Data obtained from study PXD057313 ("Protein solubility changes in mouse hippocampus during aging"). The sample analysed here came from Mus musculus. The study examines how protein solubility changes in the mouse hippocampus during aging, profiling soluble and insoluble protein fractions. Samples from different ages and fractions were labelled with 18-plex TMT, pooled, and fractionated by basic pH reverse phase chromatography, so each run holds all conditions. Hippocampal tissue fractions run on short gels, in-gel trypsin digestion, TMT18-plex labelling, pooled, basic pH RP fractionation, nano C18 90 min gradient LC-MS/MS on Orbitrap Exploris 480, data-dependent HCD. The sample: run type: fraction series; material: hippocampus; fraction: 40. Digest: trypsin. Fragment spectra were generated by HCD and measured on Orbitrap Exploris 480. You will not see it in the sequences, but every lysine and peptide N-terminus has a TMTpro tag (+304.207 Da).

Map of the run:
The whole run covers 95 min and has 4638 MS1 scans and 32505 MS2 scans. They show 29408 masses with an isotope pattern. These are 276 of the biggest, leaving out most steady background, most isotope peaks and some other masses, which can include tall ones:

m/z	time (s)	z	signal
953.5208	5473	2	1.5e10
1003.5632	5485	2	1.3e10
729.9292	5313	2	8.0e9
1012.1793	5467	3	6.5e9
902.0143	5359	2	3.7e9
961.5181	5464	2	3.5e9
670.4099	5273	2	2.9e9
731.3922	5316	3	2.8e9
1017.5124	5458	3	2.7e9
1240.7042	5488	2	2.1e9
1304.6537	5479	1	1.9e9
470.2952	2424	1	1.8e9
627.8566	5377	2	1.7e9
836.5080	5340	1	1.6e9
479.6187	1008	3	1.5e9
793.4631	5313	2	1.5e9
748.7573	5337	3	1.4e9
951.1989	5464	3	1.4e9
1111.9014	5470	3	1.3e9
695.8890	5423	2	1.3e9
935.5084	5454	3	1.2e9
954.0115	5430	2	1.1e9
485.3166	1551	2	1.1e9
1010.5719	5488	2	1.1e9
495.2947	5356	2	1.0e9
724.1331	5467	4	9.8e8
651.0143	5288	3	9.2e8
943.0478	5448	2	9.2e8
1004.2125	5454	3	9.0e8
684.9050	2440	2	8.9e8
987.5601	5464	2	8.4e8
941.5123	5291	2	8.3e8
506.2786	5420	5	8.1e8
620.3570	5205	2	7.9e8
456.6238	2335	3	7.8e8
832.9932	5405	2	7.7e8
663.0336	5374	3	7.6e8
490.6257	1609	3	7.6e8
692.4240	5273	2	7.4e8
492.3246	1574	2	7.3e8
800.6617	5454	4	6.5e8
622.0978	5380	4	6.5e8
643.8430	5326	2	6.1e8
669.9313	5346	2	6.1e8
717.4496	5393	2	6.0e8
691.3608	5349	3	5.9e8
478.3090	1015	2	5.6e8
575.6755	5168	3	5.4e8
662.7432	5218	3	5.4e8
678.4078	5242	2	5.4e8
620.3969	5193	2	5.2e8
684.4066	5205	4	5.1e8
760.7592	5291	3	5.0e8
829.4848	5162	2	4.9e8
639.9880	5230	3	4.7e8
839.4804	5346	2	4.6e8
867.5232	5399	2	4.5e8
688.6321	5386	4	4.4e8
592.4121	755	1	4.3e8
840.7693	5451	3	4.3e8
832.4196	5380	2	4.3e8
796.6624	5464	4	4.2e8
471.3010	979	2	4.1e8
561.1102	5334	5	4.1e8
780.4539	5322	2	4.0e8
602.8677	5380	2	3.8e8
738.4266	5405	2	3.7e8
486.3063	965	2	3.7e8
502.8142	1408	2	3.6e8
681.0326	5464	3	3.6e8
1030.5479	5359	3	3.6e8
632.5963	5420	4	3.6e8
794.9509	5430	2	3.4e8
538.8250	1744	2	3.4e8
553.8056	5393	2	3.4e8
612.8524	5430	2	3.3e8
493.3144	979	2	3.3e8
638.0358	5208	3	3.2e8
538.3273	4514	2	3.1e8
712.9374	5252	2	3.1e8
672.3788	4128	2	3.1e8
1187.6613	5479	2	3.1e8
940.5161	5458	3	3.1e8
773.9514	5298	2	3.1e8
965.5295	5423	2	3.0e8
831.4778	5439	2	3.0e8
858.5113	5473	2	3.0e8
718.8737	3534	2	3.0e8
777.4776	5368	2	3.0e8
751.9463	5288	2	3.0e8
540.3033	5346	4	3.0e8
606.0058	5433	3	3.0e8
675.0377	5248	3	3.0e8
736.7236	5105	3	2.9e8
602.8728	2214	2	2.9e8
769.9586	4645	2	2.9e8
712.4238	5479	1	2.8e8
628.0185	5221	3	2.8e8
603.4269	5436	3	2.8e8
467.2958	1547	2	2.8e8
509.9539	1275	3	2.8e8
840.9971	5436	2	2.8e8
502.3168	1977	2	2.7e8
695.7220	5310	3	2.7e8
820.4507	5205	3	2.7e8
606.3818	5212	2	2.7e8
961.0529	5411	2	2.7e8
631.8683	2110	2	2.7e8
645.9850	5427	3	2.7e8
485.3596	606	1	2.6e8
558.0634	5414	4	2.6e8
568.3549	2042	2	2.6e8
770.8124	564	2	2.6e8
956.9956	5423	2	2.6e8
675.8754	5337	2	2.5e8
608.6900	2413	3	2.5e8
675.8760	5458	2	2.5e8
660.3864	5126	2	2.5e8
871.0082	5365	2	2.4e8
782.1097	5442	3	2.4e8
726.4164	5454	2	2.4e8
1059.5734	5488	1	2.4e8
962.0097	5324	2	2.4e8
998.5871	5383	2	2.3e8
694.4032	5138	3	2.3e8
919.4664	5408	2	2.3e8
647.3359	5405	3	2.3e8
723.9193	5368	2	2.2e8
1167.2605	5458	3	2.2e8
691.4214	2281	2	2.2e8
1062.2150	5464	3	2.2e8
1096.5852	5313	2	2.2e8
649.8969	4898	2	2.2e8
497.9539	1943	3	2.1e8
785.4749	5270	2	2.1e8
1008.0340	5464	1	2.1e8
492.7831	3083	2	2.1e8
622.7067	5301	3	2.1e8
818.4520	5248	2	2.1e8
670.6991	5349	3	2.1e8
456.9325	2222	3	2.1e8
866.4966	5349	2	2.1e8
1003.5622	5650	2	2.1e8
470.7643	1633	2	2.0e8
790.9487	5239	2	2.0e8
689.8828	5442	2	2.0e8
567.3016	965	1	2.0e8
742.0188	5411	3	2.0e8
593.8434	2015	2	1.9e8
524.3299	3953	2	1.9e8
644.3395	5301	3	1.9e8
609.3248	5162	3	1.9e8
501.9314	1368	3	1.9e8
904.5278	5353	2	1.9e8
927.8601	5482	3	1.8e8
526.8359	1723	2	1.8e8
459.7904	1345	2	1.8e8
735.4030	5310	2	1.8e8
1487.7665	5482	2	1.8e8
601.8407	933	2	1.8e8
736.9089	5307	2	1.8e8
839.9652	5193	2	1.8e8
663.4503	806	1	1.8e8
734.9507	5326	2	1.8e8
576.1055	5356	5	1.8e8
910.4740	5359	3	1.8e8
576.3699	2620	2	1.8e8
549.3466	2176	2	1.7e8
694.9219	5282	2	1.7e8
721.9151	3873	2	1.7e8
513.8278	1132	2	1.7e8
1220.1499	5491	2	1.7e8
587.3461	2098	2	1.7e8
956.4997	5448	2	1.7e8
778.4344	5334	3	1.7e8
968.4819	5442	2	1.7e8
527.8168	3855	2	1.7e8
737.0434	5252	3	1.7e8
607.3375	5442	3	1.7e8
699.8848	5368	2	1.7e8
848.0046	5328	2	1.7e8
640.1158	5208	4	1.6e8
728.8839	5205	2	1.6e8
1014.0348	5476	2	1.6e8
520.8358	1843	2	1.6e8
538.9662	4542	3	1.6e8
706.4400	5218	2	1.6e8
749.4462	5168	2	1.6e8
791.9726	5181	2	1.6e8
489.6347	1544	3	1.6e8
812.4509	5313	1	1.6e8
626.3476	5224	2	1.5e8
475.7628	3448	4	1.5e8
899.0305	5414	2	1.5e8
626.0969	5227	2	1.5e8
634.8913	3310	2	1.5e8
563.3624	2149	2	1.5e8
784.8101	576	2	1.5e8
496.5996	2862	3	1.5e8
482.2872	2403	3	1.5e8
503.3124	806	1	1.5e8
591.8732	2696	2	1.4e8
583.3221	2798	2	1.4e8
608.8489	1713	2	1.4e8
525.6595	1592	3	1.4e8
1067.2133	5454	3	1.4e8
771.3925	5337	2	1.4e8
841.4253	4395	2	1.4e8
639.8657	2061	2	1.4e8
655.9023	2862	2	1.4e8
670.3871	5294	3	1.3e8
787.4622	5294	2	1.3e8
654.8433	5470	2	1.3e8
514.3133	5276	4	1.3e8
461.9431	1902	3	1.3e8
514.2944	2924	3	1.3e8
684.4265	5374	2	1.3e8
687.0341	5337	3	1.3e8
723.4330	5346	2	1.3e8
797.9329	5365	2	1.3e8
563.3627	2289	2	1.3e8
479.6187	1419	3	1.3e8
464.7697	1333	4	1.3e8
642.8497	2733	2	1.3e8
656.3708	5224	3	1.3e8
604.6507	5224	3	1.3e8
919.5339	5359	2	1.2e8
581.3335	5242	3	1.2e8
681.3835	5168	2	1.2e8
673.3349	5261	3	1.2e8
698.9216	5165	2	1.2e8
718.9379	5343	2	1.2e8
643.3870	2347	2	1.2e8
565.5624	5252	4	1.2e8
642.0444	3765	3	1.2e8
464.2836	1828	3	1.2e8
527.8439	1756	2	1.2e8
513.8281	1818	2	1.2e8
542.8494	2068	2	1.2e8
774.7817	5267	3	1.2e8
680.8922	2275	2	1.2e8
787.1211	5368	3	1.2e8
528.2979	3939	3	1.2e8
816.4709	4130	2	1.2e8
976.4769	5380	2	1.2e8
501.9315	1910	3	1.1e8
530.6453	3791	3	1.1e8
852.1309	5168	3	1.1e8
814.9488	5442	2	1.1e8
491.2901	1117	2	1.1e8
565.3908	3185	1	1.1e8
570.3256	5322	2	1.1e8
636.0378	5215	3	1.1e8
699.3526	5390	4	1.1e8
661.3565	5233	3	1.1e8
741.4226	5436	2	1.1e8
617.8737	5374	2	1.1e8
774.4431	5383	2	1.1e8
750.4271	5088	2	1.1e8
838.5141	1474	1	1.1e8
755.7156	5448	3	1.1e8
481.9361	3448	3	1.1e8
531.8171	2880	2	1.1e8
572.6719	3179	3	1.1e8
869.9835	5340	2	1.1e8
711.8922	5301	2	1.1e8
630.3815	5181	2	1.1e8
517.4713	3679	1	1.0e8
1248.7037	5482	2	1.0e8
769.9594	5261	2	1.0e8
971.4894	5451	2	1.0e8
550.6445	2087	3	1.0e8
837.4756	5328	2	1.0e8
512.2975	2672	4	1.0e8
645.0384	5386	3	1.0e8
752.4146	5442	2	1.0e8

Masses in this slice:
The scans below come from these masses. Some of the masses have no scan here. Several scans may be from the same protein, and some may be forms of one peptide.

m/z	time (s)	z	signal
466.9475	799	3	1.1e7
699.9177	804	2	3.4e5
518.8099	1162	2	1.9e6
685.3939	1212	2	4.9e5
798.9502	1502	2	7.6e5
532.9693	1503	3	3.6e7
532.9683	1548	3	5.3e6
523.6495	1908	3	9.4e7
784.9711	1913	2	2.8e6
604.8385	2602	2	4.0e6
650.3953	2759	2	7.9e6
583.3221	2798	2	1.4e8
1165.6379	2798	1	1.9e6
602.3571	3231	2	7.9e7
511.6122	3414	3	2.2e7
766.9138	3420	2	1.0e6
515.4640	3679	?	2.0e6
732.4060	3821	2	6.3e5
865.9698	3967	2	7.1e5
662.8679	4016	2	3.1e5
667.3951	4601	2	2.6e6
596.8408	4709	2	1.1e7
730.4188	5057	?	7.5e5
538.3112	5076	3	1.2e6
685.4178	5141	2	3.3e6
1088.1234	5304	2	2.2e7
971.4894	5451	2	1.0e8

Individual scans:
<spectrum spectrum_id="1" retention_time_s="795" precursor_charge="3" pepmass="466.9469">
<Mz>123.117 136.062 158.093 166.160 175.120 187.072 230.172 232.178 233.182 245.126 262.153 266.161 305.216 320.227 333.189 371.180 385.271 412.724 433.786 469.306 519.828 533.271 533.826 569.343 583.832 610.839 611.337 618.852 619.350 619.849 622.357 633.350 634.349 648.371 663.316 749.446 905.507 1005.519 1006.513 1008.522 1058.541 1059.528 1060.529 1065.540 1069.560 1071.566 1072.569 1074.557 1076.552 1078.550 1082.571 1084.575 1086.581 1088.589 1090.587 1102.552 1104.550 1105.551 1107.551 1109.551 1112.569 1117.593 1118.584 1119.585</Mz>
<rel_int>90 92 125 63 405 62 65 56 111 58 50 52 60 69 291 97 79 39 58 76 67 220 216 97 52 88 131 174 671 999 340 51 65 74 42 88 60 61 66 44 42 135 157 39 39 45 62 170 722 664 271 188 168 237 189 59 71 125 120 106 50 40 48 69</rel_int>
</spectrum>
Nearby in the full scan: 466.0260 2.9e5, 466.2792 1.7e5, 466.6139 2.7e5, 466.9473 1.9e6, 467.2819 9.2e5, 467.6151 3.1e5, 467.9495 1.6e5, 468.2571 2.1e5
Ion assignments:
  175.120 y1 +R
  262.153 y2 +S
  333.189 y3 +A
  533.271 y5 +AE
  433.786 b2^2 +KE
  469.306 b3^2 +A
  533.826 b4^2 +E
  569.343 b5^2 +A
  158.093 y1-17
  245.126 y2-17
  305.216 tag ion
Best match: KEAEASR - fairly confident
From: Unconventional myosin-XVIIIa (Myo18a, Q9JMH9)

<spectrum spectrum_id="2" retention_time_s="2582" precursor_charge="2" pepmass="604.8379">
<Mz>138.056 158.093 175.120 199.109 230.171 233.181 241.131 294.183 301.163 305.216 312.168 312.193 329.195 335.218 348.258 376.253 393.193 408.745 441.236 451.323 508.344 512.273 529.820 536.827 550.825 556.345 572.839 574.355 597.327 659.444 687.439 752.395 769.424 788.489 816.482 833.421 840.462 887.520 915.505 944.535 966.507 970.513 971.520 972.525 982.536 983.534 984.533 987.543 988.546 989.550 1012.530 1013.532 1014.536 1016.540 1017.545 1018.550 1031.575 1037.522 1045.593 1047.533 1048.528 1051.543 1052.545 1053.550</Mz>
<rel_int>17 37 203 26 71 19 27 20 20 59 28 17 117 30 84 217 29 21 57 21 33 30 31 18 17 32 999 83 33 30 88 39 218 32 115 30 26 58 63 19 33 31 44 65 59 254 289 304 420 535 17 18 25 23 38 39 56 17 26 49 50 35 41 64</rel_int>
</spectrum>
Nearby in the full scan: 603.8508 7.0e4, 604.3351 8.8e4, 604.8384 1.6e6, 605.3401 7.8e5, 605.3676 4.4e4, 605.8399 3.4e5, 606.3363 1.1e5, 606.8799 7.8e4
Ion assignments:
  175.120 y1 +R
  393.193 y3 +AM(ox)
  833.421 y7
  376.253 b1 +A
  574.355 b3 +PT
  687.439 b4 +L
  816.482 b5 +E
  887.520 b6 +A
  158.093 y1-17
  329.195 y3-64
  769.424 y7-64
  556.345 b3-18
  1016.540 b7-18
  348.258 a1
  659.444 a4
  788.489 a5
  572.839 parent-64^2
  305.216 tag ion
Best match: APTLEAM(ox)R - confident
From: Mitogen-activated protein kinase 3 (Mapk3, Q63844)

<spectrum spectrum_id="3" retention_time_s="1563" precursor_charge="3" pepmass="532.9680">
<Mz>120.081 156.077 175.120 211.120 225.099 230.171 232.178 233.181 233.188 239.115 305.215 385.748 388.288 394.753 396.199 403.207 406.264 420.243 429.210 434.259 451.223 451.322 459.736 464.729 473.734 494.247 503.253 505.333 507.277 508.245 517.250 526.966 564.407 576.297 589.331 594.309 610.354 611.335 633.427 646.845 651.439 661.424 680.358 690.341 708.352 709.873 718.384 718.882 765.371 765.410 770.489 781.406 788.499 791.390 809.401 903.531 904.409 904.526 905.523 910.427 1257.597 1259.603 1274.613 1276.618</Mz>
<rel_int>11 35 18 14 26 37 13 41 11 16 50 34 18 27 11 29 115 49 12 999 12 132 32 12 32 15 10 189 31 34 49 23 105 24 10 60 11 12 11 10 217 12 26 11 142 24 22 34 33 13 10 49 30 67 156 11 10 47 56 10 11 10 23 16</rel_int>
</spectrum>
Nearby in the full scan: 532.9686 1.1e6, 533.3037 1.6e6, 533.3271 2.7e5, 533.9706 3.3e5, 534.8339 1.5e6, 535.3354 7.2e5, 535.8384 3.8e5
Ion assignments:
  451.322 y1 +K
  564.407 y2 +L
  651.439 y3 +S
  788.499 y4 +H
  394.753 y4^2
  589.331 y8^2
  420.243 b1 +D
  507.277 b2 +S
  594.309 b3 +S
  708.352 b4 +N
  809.401 b5 +T
  473.734 b6^2 +H
  517.250 b7^2 +S
  633.427 y3-18
  770.489 y4-18
  385.748 y4-18^2
  576.297 b3-18
  690.341 b4-18
  791.390 b5-18
  464.729 b6-18^2
  508.245 b7-18^2
  680.358 a4
  781.406 a5
  526.966 parent-18^3
  305.215 tag ion
Best match: DSSNTHSLK - confident
From: Neurexin-3 (Nrxn3, Q6P9K9)

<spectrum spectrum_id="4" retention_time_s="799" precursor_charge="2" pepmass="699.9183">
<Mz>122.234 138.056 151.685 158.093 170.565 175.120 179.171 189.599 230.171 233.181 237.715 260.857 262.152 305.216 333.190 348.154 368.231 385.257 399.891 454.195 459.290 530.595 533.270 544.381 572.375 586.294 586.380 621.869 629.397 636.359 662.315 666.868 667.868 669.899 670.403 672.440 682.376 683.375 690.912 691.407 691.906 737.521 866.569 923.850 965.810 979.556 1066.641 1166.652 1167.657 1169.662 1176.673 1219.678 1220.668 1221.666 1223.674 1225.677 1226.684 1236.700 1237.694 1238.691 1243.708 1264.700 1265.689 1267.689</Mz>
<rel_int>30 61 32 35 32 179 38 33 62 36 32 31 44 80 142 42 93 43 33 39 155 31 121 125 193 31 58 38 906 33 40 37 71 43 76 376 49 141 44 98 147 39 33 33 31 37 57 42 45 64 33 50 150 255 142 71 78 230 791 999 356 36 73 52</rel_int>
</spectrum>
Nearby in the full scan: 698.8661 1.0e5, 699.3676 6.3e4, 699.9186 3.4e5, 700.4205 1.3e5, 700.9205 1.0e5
The same neutral mass as scan 1, in a different charge state and at about the same time. Shared peaks include that scan's y1, y2, y3 and y5.
Ion assignments:
  175.120 y1 +R
  262.152 y2 +S
  333.190 y3 +A
  533.270 y5 +AE
  662.315 y6 +E
  737.521 b1 +K
  866.569 b2 +E
  1066.641 b4 +AE
  158.093 y1-17
  690.912 parent-18^2
  691.407 parent-17^2
  305.216 tag ion
  691.906 parent-17^2 iso1
Best match: KEAEASR - fairly confident
From: Unconventional myosin-XVIIIa (Myo18a, Q9JMH9)

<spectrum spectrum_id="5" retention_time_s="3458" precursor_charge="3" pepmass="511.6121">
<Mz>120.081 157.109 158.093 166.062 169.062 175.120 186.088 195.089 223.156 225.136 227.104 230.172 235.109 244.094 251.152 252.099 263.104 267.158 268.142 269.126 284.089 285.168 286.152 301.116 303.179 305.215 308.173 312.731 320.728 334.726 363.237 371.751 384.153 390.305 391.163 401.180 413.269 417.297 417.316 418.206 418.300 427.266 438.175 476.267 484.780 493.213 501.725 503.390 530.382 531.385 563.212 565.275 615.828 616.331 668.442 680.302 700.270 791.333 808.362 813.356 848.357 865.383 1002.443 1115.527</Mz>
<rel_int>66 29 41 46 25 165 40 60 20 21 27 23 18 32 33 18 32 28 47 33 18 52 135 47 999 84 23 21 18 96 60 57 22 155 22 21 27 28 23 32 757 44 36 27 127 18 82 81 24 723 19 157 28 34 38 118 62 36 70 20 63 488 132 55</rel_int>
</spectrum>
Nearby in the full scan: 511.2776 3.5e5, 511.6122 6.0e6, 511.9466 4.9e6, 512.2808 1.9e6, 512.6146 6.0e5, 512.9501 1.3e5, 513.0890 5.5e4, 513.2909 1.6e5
Ion assignments:
  175.120 y1 +R
  303.179 y2 +Q
  418.206 y3 +D
  565.275 y4 +F
  680.302 y5 +D
  808.362 y6 +Q
  865.383 y7 +G
  1002.443 y8 +H
  501.725 y8^2
  1115.527 y9 +I
  418.300 b1 +I
  531.385 b2 +I
  668.442 b3 +H
  334.726 b3^2
  363.237 b4^2 +G
  427.266 b5^2 +Q
  484.780 b6^2 +D
  615.828 b8^2 +FD
  157.109 y1-18
  158.093 y1-17
  285.168 y2-18
  286.152 y2-17
  401.180 y3-17
  791.333 y6-17
  848.357 y7-17
  493.213 y8-17^2
  476.267 b6-17^2
  390.305 a1
  503.390 a2
  186.088 internal GQ
  195.089 internal HG
  223.156 internal IH-28
  235.109 internal DF-28
  244.094 internal QD
  251.152 internal IH
  263.104 internal DF
  301.116 internal GQD
  308.173 internal IHG
  391.163 internal QDF
  438.175 internal HGQD
  120.081 F immonium
  305.215 tag ion
  616.331 b8^2 iso1
Best match: IIHGQDFDQR - confident
From: Guanine nucleotide-binding protein subunit alpha-13 (Gna13, P27601)

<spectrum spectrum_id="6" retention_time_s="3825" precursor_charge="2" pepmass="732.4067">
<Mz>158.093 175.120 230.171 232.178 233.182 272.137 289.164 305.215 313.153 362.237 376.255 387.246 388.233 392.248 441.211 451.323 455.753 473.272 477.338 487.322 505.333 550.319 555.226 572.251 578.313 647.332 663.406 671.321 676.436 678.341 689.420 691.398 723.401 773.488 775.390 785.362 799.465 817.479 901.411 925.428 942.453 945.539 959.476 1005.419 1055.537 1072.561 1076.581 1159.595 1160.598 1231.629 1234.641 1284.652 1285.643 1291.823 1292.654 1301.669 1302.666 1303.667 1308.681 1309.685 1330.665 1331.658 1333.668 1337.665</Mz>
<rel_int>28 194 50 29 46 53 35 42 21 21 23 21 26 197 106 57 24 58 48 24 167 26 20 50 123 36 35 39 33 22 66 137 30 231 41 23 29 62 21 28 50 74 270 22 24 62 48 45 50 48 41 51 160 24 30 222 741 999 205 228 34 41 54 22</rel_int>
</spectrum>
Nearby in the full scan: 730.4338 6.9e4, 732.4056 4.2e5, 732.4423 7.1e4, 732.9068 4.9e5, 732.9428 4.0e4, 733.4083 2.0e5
Ion assignments:
  175.120 y1 +R
  289.164 y2 +N
  388.233 y3 +V
  647.332 y5 +QM
  775.390 y6 +Q
  959.476 y8 +PS
  1072.561 y9 +L
  392.248 b1 +S
  505.333 b2 +L
  689.420 b4 +PS
  817.479 b5 +Q
  945.539 b6 +Q
  1076.581 b7 +M
  158.093 y1-17
  272.137 y2-17
  942.453 y8-17
  1055.537 y9-17
  487.322 b2-18
  799.465 b5-18
  477.338 a2
  723.401 parent-18^2
  313.153 internal PSQ
  441.211 internal PSQQ
  572.251 internal PSQQM
  671.321 internal PSQQMV
  305.215 tag ion
Best match: SLPSQQMVNR - confident
From: Activity-dependent neuroprotector homeobox protein (Adnp, Q9Z103)

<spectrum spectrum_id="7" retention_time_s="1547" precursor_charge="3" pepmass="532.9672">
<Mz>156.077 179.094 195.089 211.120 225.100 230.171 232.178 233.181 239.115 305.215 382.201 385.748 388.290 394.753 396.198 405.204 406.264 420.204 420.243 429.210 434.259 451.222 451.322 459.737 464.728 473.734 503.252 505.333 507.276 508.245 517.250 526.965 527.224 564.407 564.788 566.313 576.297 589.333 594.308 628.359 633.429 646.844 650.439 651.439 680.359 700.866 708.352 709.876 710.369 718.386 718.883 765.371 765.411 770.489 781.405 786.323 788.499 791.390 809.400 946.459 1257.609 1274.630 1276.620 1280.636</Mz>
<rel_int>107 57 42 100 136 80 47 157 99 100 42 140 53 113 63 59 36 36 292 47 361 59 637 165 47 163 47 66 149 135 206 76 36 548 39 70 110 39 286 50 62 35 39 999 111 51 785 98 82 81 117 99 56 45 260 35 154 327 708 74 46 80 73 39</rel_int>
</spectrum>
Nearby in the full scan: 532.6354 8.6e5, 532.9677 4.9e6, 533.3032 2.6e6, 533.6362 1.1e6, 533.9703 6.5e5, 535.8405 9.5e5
Same precursor as scan 3 and at about the same time. The peaks in common include that scan's b6^2, b7^2, y1, y2, y3, y4, y4^2 and y8^2.
Ion assignments:
  451.322 y1 +K
  564.407 y2 +L
  651.439 y3 +S
  788.499 y4 +H
  394.753 y4^2
  589.333 y8^2
  420.243 b1 +D
  507.276 b2 +S
  594.308 b3 +S
  708.352 b4 +N
  809.400 b5 +T
  946.459 b6 +H
  473.734 b6^2
  517.250 b7^2 +S
  633.429 y3-18
  770.489 y4-18
  385.748 y4-18^2
  576.297 b3-18
  791.390 b5-18
  464.728 b6-18^2
  508.245 b7-18^2
  564.788 b8-18^2
  566.313 a3
  680.359 a4
  781.405 a5
  526.965 parent-18^3
  211.120 internal TH-28
  225.100 internal HS
  239.115 internal TH
  305.215 tag ion
Best match: DSSNTHSLK - confident
From: Neurexin-3 (Nrxn3, Q6P9K9)

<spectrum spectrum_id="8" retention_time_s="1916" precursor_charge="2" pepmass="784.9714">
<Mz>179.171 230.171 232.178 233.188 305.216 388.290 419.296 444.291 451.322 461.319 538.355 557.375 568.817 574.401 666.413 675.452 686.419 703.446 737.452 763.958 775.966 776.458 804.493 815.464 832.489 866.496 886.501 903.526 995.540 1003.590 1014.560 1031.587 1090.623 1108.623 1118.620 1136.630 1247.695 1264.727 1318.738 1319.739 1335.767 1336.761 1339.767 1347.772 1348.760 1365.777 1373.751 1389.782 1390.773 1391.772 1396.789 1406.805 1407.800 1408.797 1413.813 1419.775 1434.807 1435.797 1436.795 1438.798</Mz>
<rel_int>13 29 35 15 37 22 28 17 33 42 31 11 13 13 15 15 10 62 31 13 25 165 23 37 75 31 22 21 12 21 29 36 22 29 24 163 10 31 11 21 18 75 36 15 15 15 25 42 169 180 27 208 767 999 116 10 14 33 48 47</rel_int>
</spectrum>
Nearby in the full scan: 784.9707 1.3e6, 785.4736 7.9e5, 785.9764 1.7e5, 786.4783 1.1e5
Ion assignments:
  451.322 y1 +K
  538.355 y2 +S
  666.413 y3 +Q
  737.452 y4 +A
  866.496 y5 +E
  995.540 y6 +E
  1108.623 y7 +L
  461.319 b1 +R
  574.401 b2 +L
  703.446 b3 +E
  832.489 b4 +E
  903.526 b5 +A
  1031.587 b6 +Q
  1118.620 b7 +S
  557.375 b2-17
  686.419 b3-17
  815.464 b4-17
  886.501 b5-17
  1014.560 b6-17
  675.452 a3
  804.493 a4
  1003.590 a6
  1090.623 a7
  775.966 parent-18^2
  776.458 parent-17^2
  305.216 tag ion
Best match: RLEEAQSK - confident
From: 1-phosphatidylinositol 4,5-bisphosphate phosphodiesterase beta-1 (Plcb1, Q9Z1B3)

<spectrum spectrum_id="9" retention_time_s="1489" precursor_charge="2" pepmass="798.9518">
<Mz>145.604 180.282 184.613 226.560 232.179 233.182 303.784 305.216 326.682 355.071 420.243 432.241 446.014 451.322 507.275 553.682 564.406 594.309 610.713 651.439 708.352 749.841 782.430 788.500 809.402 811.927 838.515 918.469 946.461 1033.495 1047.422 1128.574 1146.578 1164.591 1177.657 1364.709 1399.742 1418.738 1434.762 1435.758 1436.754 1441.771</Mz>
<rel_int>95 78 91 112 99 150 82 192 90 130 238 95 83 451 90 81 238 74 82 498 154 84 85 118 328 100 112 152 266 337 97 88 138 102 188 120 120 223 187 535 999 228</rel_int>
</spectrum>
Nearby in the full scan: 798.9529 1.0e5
Same neutral mass as scan 3, in a different charge state. The peaks in common include scan 3's b2, b3, b4, b5, y1, y2, y3 and y4.
Ion assignments:
  451.322 y1 +K
  564.406 y2 +L
  651.439 y3 +S
  788.500 y4 +H
  1177.657 y8
  420.243 b1 +D
  507.275 b2 +S
  594.309 b3 +S
  708.352 b4 +N
  809.402 b5 +T
  946.461 b6 +H
  1033.495 b7 +S
  1146.578 b8 +L
  1128.574 b8-18
  918.469 a6
  305.216 tag ion
Best match: DSSNTHSLK - confident
From: Neurexin-3 (Nrxn3, Q6P9K9)

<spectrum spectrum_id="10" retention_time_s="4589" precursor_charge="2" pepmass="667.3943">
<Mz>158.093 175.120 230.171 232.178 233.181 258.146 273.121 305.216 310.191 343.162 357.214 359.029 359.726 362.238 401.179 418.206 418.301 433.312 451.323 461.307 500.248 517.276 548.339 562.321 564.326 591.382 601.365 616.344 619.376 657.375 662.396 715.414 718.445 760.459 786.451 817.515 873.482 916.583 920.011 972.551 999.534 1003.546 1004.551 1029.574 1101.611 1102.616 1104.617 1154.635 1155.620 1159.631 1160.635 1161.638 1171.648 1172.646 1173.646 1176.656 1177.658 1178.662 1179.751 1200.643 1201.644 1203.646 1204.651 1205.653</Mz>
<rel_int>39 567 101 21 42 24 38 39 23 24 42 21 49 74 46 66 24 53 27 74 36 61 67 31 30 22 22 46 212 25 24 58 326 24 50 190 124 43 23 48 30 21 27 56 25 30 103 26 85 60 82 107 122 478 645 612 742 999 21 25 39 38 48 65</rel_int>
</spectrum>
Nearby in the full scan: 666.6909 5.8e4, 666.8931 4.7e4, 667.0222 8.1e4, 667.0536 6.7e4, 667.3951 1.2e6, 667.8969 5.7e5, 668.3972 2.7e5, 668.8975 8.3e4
Ion assignments:
  175.120 y1 +R
  418.206 y4 +GAD
  517.276 y5 +V
  616.344 y6 +V
  715.414 y7 +V
  786.451 y8 +A
  873.482 y9 +S
  972.551 y10 +V
  362.238 b1 +G
  461.307 b2 +V
  548.339 b3 +S
  619.376 b4 +A
  718.445 b5 +V
  817.515 b6 +V
  916.583 b7 +V
  158.093 y1-17
  273.121 y2-17
  401.179 y4-17
  500.248 y5-17
  601.365 b4-18
  433.312 a2
  591.382 a4
  258.146 internal VSA
  343.162 internal VGAD
  357.214 internal VSAV
  305.216 tag ion
Best match: GVSAVVVGADR - confident
From: Methylthioribose-1-phosphate isomerase (Mri1, Q9CQT1)

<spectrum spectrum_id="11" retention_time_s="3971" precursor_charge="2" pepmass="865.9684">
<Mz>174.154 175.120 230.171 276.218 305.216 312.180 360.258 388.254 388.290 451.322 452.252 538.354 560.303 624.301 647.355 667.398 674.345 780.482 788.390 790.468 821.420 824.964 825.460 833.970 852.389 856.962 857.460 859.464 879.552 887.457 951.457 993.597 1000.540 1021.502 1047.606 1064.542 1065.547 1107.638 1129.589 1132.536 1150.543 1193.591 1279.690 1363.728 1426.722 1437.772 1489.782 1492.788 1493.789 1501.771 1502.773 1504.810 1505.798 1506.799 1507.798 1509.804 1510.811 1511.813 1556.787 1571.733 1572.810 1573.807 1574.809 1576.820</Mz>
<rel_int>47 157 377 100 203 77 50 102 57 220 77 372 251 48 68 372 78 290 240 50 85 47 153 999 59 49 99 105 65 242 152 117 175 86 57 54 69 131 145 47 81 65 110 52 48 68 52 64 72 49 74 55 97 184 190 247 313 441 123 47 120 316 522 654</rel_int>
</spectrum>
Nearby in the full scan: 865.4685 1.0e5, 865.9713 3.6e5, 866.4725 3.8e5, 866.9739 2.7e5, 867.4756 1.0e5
Ion assignments:
  451.322 y1 +K
  538.354 y2 +S
  667.398 y3 +E
  780.482 y4 +I
  879.552 y5 +V
  993.597 y6 +N
  1107.638 y7 +N
  1279.690 y9 +GD
  452.252 b1 +M(ox)
  624.301 b3 +GD
  852.389 b5 +NN
  951.457 b6 +V
  1064.542 b7 +I
  1193.591 b8 +E
  560.303 b3-64
  674.345 b4-64
  788.390 b5-64
  887.457 b6-64
  1000.540 b7-64
  1129.589 b8-64
  833.970 parent-64^2
  856.962 parent-18^2
  857.460 parent-17^2
  305.216 tag ion
  1065.547 b7 iso1
Best match: M(ox)GDNNVIESK - confident
From: Dynactin subunit 6 (Dctn6, Q9WUB4)

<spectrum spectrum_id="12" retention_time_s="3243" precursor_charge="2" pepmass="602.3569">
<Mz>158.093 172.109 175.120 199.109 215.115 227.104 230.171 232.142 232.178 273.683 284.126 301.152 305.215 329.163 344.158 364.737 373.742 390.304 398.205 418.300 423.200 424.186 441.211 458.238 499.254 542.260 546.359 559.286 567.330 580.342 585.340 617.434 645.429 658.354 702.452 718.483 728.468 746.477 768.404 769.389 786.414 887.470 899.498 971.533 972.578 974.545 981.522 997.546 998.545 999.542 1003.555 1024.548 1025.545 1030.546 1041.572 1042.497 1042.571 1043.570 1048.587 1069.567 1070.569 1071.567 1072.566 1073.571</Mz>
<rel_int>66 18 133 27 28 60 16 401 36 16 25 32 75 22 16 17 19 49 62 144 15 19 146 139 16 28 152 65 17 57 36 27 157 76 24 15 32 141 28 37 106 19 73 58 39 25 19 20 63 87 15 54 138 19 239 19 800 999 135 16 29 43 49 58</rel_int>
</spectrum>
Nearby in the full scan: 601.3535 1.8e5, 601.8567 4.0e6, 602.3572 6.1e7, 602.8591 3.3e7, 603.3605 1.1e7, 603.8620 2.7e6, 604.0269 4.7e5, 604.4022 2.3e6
Ion assignments:
  175.120 y1 +R
  232.142 y2 +G
  458.238 y4 +PE
  559.286 y5 +T
  658.354 y6 +V
  786.414 y7 +Q
  418.300 b1 +L
  546.359 b2 +Q
  645.429 b3 +V
  746.477 b4 +T
  972.578 b6 +PE
  158.093 y1-17
  215.115 y2-17
  344.158 y3-17
  441.211 y4-17
  542.260 y5-17
  768.404 y7-18
  769.389 y7-17
  728.468 b4-18
  390.304 a1
  617.434 a3
  718.483 a4
  284.126 internal PEG
  305.215 tag ion
Best match: LQVTPEGR - confident
From: 1-phosphatidylinositol 4,5-bisphosphate phosphodiesterase beta-1 (Plcb1, Q9Z1B3)

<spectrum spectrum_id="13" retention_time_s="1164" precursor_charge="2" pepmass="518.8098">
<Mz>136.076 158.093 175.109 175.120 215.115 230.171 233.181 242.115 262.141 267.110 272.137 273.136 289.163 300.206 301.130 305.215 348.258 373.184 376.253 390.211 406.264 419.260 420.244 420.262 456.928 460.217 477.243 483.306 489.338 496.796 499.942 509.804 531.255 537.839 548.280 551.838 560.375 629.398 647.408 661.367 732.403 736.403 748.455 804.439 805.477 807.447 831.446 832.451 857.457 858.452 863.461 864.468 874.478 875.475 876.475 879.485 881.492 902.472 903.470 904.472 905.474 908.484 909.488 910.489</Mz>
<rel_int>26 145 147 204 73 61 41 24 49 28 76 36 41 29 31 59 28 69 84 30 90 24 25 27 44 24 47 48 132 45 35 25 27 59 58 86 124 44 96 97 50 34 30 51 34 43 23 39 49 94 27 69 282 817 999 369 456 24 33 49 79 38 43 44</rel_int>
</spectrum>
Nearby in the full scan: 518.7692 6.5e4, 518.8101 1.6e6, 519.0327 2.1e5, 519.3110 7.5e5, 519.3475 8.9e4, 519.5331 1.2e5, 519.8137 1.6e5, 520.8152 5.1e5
Ion assignments:
  175.120 y1 +R
  289.163 y3 +GG
  390.211 y4 +T
  477.243 y5 +S
  548.280 y6 +A
  661.367 y7 +L
  376.253 b1 +A
  489.338 b2 +L
  560.375 b3 +A
  647.408 b4 +S
  748.455 b5 +T
  805.477 b6 +G
  158.093 y1-17
  215.115 y2-17
  272.137 y3-17
  373.184 y4-17
  460.217 y5-17
  531.255 y6-17
  629.398 b4-18
  348.258 a1
  509.804 parent-18^2
  305.215 tag ion
Best match: ALASTGGR - confident
From: Ubiquitin-associated and SH3 domain-containing protein B (Ubash3b, Q8BGG7)

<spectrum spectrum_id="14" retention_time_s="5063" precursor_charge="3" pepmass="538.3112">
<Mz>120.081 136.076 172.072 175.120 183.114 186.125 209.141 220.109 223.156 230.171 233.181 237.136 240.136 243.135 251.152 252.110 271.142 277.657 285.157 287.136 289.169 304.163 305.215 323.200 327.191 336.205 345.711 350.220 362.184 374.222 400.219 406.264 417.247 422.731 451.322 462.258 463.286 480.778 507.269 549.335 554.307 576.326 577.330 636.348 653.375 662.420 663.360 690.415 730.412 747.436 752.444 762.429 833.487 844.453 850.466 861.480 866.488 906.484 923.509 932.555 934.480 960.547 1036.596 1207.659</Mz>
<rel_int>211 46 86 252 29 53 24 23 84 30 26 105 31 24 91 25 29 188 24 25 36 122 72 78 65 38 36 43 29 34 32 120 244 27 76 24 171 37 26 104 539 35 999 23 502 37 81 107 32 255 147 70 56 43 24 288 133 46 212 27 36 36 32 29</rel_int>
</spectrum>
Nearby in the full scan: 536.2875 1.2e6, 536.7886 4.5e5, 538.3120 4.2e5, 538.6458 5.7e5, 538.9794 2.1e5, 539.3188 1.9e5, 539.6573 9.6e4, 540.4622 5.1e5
Ion assignments:
  175.120 y1 +R
  304.163 y2 +E
  417.247 y3 +I
  554.307 y4 +H
  277.657 y4^2
  653.375 y5 +V
  327.191 y5^2
  752.444 y6 +V
  866.488 y7 +N
  923.509 y8 +G
  462.258 y8^2
  1036.596 y9 +L
  1207.659 y11 +GN
  406.264 b1 +T
  463.286 b2 +G
  577.330 b3 +N
  690.415 b4 +L
  747.436 b5 +G
  861.480 b6 +N
  960.547 b7 +V
  287.136 y2-17
  400.219 y3-17
  636.348 y5-17
  906.484 y8-17
  730.412 b5-17
  844.453 b6-17
  549.335 a3
  662.420 a4
  833.487 a6
  932.555 a7
  172.072 internal GN
  209.141 internal VH-28
  223.156 internal HI-28
  237.136 internal VH
  243.135 internal IE
  251.152 internal HI
  271.142 internal GNV
  285.157 internal GNL
  336.205 internal VVH
  350.220 internal VHI
  305.215 tag ion
Best match: TGNLGNVVHIER - confident
From: Ribosomal protein eL22-like 1 (Rpl22l1, Q9D7S7)

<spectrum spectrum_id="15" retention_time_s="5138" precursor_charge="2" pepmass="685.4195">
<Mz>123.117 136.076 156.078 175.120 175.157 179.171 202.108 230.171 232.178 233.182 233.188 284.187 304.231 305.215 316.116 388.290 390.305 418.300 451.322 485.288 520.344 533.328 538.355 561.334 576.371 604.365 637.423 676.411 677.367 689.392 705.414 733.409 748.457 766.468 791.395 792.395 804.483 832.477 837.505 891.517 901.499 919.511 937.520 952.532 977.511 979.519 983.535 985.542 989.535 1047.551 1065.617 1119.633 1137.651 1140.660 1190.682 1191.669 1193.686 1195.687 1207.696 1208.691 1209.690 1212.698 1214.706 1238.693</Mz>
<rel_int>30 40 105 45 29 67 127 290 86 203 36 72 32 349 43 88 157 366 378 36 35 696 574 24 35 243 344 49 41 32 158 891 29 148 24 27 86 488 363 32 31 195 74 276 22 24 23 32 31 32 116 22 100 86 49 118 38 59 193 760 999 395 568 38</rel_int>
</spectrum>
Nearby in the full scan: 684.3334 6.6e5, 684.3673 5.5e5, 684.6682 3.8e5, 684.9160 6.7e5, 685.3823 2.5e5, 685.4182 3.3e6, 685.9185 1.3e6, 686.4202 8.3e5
Ion assignments:
  451.322 y1 +K
  538.355 y2 +S
  637.423 y3 +V
  766.468 y4 +E
  837.505 y5 +A
  952.532 y6 +D
  418.300 b1 +L
  533.328 b2 +D
  604.365 b3 +A
  733.409 b4 +E
  832.477 b5 +V
  919.511 b6 +S
  520.344 y2-18
  748.457 y4-18
  901.499 b6-18
  390.305 a1
  576.371 a3
  705.414 a4
  804.483 a5
  891.517 a6
  676.411 parent-18^2
  316.116 internal DAE
  305.215 tag ion
Best match: LDAEVSK - confident
From: Catenin alpha-1 (Ctnna1, P26231)

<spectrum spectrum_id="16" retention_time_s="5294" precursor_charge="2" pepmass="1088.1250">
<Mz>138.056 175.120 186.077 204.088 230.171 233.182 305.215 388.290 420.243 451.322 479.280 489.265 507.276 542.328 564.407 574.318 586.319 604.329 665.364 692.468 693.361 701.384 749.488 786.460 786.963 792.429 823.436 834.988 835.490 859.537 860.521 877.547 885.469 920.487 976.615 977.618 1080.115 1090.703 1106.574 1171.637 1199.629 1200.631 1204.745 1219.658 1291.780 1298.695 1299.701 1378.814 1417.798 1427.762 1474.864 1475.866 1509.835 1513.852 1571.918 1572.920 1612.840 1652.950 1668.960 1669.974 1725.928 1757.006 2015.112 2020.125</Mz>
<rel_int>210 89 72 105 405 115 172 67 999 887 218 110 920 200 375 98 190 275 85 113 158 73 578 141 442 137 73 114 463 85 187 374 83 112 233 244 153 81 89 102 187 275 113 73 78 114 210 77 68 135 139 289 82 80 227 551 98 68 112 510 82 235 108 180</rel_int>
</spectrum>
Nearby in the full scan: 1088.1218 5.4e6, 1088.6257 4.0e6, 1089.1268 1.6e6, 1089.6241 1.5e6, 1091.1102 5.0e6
Ion assignments:
  451.322 y1 +K
  564.407 y2 +I
  692.468 y3 +Q
  749.488 y4 +G
  877.547 y5 +Q
  976.615 y6 +V
  1474.864 y11
  1571.918 y12 +P
  786.460 y12^2
  1668.960 y13 +P
  834.988 y13^2
  420.243 b1 +D
  507.276 b2 +S
  604.329 b3 +P
  701.384 b4 +P
  885.469 b6 +PS
  1199.629 b9 +SNI
  1298.695 b10 +V
  860.521 y5-17
  489.265 b2-18
  586.319 b3-18
  479.280 a2
  1171.637 a9
  305.215 tag ion
  977.618 y6 iso1
  1200.631 b9 iso1
Best match: DSPPPSSNIVQGQIK - confident
From: WD repeat-containing protein 7 (Wdr7, Q920I9)

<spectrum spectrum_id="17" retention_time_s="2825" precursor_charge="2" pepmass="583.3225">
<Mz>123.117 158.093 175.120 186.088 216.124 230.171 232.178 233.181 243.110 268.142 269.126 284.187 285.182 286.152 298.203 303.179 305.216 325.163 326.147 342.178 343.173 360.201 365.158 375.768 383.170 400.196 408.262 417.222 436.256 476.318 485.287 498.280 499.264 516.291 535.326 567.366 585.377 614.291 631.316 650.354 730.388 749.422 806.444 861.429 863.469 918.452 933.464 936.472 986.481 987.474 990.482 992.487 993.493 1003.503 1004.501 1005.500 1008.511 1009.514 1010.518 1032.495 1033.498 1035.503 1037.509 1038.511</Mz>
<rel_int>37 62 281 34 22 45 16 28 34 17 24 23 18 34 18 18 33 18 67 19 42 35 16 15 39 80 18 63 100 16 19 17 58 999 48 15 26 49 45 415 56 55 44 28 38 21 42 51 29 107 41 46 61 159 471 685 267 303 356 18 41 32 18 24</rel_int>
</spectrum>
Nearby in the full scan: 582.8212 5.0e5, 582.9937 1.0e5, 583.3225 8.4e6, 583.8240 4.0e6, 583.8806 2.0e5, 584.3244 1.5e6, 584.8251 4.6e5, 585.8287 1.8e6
Ion assignments:
  175.120 y1 +R
  303.179 y2 +Q
  360.201 y3 +G
  417.222 y4 +G
  516.291 y5 +V
  631.316 y6 +D
  730.388 y7 +V
  436.256 b1 +M
  535.326 b2 +V
  650.354 b3 +D
  749.422 b4 +V
  806.444 b5 +G
  863.469 b6 +G
  158.093 y1-17
  286.152 y2-17
  343.173 y3-17
  400.196 y4-17
  499.264 y5-17
  614.291 y6-17
  408.262 a1
  186.088 internal GQ
  243.110 internal GGQ
  342.178 internal VGGQ
  305.216 tag ion
Best match: MVDVGGQR - confident
From: Guanine nucleotide-binding protein subunit alpha-13 (Gna13, P27601) (or a close relative)

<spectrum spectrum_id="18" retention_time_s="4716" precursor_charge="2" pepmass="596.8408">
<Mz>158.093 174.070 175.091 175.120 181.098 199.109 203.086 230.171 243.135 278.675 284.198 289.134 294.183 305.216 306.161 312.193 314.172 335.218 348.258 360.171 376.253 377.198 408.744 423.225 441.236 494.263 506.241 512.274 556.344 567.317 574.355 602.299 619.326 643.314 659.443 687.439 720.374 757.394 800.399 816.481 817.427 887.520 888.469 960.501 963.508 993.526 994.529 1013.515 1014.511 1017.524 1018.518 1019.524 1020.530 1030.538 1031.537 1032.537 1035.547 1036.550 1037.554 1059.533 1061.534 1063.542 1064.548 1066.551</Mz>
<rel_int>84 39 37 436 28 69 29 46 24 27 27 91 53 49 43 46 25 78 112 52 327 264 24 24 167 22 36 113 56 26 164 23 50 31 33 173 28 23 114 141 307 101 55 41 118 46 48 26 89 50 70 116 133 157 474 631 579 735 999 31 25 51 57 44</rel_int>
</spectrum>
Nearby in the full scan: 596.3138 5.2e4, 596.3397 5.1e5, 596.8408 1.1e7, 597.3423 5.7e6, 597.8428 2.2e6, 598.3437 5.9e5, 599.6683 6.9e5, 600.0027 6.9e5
Relative to scan 2, this peptide measures about 15.99 Da lighter. Recurring here: that scan's b1, b3, b4, b5, b6 and y1. Shifted by that mass: scan 2's y3 to 377.198, y7 to 817.427.
Ion assignments:
  175.120 y1 +R
  306.161 y2 +M
  377.198 y3 +A
  506.241 y4 +E
  619.326 y5 +L
  720.374 y6 +T
  817.427 y7 +P
  376.253 b1 +A
  574.355 b3 +PT
  687.439 b4 +L
  816.481 b5 +E
  887.520 b6 +A
  158.093 y1-17
  289.134 y2-17
  360.171 y3-17
  602.299 y5-17
  800.399 y7-17
  556.344 b3-18
  348.258 a1
  659.443 a4
  294.183 internal PTL-18
  312.193 internal PTL
  314.172 internal LEA
  441.236 internal PTLE
  512.274 internal PTLEA
  643.314 internal PTLEAM
  305.216 tag ion
Best match: APTLEAMR - confident
From: Mitogen-activated protein kinase 3 (Mapk3, Q63844)

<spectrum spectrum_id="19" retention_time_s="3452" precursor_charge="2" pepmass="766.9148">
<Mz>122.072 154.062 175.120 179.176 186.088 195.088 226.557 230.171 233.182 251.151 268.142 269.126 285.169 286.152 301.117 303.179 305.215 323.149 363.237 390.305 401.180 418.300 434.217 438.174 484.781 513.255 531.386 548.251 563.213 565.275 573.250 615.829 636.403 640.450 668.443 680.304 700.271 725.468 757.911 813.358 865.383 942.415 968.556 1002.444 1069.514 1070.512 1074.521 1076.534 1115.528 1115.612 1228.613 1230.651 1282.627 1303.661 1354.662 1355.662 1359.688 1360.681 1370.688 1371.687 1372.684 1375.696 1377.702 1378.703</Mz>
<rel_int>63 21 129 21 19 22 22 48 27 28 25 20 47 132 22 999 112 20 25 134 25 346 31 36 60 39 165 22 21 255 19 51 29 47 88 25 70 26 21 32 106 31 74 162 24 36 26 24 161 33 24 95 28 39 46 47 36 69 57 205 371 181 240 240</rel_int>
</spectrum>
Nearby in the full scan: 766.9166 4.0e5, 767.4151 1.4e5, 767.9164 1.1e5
The same neutral mass as scan 5, in a different charge state and at about the same time. The peaks in common include that scan's b8^2, y1, y2, y4, y5, y7, y8 and y9.
Ion assignments:
  175.120 y1 +R
  303.179 y2 +Q
  565.275 y4 +FD
  680.304 y5 +D
  865.383 y7 +GQ
  1002.444 y8 +H
  1115.528 y9 +I
  418.300 b1 +I
  531.386 b2 +I
  668.443 b3 +H
  725.468 b4 +G
  968.556 b6 +QD
  484.781 b6^2
  1115.612 b7 +F
  1230.651 b8 +D
  615.829 b8^2
  285.169 y2-18
  286.152 y2-17
  401.180 y3-17
  548.251 y4-17
  390.305 a1
  640.450 a3
  757.911 parent-18^2
  186.088 internal GQ
  195.088 internal HG
  251.151 internal IH
  301.117 internal GQD
  323.149 internal HGQ
  438.174 internal HGQD
  305.215 tag ion
Best match: IIHGQDFDQR - confident
From: Guanine nucleotide-binding protein subunit alpha-13 (Gna13, P27601)

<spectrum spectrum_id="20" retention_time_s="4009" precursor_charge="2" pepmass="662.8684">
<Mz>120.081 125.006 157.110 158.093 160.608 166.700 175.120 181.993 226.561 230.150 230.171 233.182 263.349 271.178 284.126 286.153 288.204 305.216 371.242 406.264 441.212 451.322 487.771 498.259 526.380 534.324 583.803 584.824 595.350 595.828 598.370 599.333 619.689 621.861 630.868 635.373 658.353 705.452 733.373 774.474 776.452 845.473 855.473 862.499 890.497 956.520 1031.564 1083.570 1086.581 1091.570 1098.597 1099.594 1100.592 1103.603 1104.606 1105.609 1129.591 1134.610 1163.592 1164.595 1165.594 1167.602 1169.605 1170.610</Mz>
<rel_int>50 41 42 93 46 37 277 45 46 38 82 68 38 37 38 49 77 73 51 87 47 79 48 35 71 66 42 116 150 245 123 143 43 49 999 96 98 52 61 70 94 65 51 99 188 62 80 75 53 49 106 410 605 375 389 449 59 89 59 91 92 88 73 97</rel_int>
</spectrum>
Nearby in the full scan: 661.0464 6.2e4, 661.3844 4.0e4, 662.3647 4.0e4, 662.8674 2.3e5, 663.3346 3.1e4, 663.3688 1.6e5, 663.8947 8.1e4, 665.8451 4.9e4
Ion assignments:
  175.120 y1 +R
  288.204 y2 +L
  406.264 b1 +T
  534.324 b2 +Q
  776.452 b4 +EL
  890.497 b5 +N
  157.110 y1-18
  158.093 y1-17
  271.178 y2-17
  371.242 y3-64
  598.370 y5-64
  855.473 y7-64
  635.373 a3
  862.499 a5
  630.868 parent-64^2
  305.216 tag ion
Best match: TQELNM(ox)LR - fairly confident
From: GRIP1-associated protein 1 (Gripap1, Q8VD04)

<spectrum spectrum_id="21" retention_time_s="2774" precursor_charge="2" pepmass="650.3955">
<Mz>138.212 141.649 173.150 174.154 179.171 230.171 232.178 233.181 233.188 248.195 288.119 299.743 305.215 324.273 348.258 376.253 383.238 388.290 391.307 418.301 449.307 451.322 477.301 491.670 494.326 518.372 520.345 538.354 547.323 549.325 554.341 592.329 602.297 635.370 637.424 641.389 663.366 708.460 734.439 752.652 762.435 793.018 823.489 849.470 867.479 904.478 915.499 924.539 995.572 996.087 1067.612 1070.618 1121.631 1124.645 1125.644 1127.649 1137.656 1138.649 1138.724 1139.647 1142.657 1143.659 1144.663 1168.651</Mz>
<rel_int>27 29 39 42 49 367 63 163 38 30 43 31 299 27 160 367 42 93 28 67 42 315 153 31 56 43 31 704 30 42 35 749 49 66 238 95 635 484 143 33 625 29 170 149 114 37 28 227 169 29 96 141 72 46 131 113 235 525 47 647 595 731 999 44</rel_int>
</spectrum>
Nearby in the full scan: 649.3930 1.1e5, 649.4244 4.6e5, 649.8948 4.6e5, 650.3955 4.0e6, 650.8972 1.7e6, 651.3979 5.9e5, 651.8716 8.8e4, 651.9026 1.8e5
Ion assignments:
  451.322 y1 +K
  538.354 y2 +S
  637.424 y3 +V
  708.460 y4 +A
  823.489 y5 +D
  924.539 y6 +T
  376.253 b1 +A
  477.301 b2 +T
  592.329 b3 +D
  663.366 b4 +A
  762.435 b5 +V
  849.470 b6 +S
  520.345 y2-18
  348.258 a1
  449.307 a2
  635.370 a4
  734.439 a5
  641.389 parent-18^2
  288.119 internal TDA
  305.215 tag ion
Best match: ATDAVSK - confident
From: Sorting nexin-1 (Snx1, Q9WV80)

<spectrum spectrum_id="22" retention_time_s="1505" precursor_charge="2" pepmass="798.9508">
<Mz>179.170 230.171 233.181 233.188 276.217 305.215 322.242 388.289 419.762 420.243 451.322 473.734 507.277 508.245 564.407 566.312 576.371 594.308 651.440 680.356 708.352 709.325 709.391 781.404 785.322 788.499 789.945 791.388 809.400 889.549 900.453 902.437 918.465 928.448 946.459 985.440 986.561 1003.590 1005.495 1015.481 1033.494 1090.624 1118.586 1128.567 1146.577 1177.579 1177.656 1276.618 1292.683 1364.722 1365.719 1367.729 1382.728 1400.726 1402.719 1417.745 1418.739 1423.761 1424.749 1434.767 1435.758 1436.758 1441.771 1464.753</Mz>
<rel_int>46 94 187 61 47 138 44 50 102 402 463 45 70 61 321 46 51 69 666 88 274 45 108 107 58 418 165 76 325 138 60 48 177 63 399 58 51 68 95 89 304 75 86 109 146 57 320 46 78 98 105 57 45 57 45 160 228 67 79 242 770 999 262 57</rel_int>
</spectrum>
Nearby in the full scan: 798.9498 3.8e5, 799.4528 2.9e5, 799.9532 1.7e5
The same precursor as scan 9 and at about the same time. Recurring here: scan 9's b6, b7, b8, y1, y2, y3, y4 and y8.
Ion assignments:
  451.322 y1 +K
  564.407 y2 +L
  651.440 y3 +S
  788.499 y4 +H
  889.549 y5 +T
  1003.590 y6 +N
  1090.624 y7 +S
  1177.656 y8 +S
  420.243 b1 +D
  507.277 b2 +S
  594.308 b3 +S
  708.352 b4 +N
  809.400 b5 +T
  946.459 b6 +H
  473.734 b6^2
  1033.494 b7 +S
  1146.577 b8 +L
  986.561 y6-17
  791.388 b5-18
  928.448 b6-18
  1015.481 b7-18
  508.245 b7-18^2
  1128.567 b8-18
  566.312 a3
  680.356 a4
  781.404 a5
  918.465 a6
  1005.495 a7
  1118.586 a8
  789.945 parent-18^2
  305.215 tag ion
Best match: DSSNTHSLK - confident
From: Neurexin-3 (Nrxn3, Q6P9K9)

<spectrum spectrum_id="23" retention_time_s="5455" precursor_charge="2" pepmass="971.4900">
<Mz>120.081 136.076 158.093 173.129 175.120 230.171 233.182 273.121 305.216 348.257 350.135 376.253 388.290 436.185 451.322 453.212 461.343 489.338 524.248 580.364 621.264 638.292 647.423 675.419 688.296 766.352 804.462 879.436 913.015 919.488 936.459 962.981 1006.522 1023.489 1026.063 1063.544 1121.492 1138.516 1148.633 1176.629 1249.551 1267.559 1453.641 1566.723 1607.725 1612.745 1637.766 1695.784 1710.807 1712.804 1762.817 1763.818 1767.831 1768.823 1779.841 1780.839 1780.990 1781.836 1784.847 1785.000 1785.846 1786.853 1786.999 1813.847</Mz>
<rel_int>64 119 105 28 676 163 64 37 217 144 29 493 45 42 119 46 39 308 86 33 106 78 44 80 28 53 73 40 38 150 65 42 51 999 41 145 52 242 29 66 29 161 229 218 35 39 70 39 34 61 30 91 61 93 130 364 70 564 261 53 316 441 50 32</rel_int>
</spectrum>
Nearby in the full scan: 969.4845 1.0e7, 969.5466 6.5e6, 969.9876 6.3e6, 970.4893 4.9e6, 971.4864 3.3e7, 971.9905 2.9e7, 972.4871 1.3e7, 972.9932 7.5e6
Ion assignments:
  175.120 y1 +R
  453.212 y3 +YD
  524.248 y4 +A
  638.292 y5 +N
  766.352 y6 +Q
  879.436 y7 +I
  936.459 y8 +G
  1023.489 y9 +S
  1138.516 y10 +D
  1267.559 y11 +E
  1453.641 y12 +W
  1566.723 y13 +L
  376.253 b1 +A
  489.338 b2 +L
  675.419 b3 +W
  804.462 b4 +E
  919.488 b5 +D
  1006.522 b6 +S
  1063.544 b7 +G
  1176.629 b8 +I
  158.093 y1-17
  273.121 y2-17
  436.185 y3-17
  621.264 y5-17
  1121.492 y10-17
  1249.551 y11-18
  348.257 a1
  461.343 a2
  647.423 a3
  1148.633 a8
  962.981 parent-17^2
  350.135 internal AYD
  136.076 Y immonium
  305.216 tag ion
Best match: ALWEDSGIQNAYDR - confident
From: Guanine nucleotide-binding protein subunit alpha-13 (Gna13, P27601)

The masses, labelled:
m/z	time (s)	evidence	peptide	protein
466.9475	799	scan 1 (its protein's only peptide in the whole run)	KEAEASR	Myo18a (rests on one peptide)
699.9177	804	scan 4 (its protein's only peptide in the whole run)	KEAEASR	Myo18a (rests on one peptide)
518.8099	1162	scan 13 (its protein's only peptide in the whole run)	ALASTGGR	Ubash3b (rests on one peptide)
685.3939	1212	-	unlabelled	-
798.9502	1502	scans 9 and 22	DSSNTHSLK	Nrxn3
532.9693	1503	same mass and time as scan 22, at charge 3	DSSNTHSLK	Nrxn3
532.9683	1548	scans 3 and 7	DSSNTHSLK	Nrxn3
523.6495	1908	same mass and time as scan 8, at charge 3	RLEEAQSK	Plcb1
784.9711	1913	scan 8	RLEEAQSK	Plcb1
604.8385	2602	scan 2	APTLEAM(ox)R	Mapk3
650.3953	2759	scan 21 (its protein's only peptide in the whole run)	ATDAVSK	Snx1 (rests on one peptide)
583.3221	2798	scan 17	MVDVGGQR	Gna13 (or a close relative)
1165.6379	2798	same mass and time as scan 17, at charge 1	MVDVGGQR	Gna13 (or a close relative)
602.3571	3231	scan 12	LQVTPEGR	Plcb1
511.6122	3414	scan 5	IIHGQDFDQR	Gna13
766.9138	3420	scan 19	IIHGQDFDQR	Gna13
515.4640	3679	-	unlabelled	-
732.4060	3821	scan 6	SLPSQQMVNR	Adnp
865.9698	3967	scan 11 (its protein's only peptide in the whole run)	M(ox)GDNNVIESK	Dctn6 (rests on one peptide)
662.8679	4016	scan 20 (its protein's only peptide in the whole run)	TQELNM(ox)LR	Gripap1 (rests on one peptide)
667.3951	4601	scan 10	GVSAVVVGADR	Mri1
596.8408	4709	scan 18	APTLEAMR	Mapk3
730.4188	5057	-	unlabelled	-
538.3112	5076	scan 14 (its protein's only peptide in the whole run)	TGNLGNVVHIER	Rpl22l1 (rests on one peptide)
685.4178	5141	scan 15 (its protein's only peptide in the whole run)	LDAEVSK	Ctnna1 (rests on one peptide)
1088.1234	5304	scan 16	DSPPPSSNIVQGQIK	Wdr7
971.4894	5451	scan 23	ALWEDSGIQNAYDR	Gna13

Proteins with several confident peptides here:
- Scans 5, 17, 19 and 23: 3 peptides of Guanine nucleotide-binding protein subunit alpha-13 (Gna13, P27601). These scans cover residues 70-79, 151-164 and 220-227 of its 377 residues. 1 of the peptides could also come from a close relative.
- Scans 8 and 12: 2 peptides of 1-phosphatidylinositol 4,5-bisphosphate phosphodiesterase beta-1 (Plcb1, Q9Z1B3). These scans cover residues 161-168 and 1112-1119 of its 1216 residues.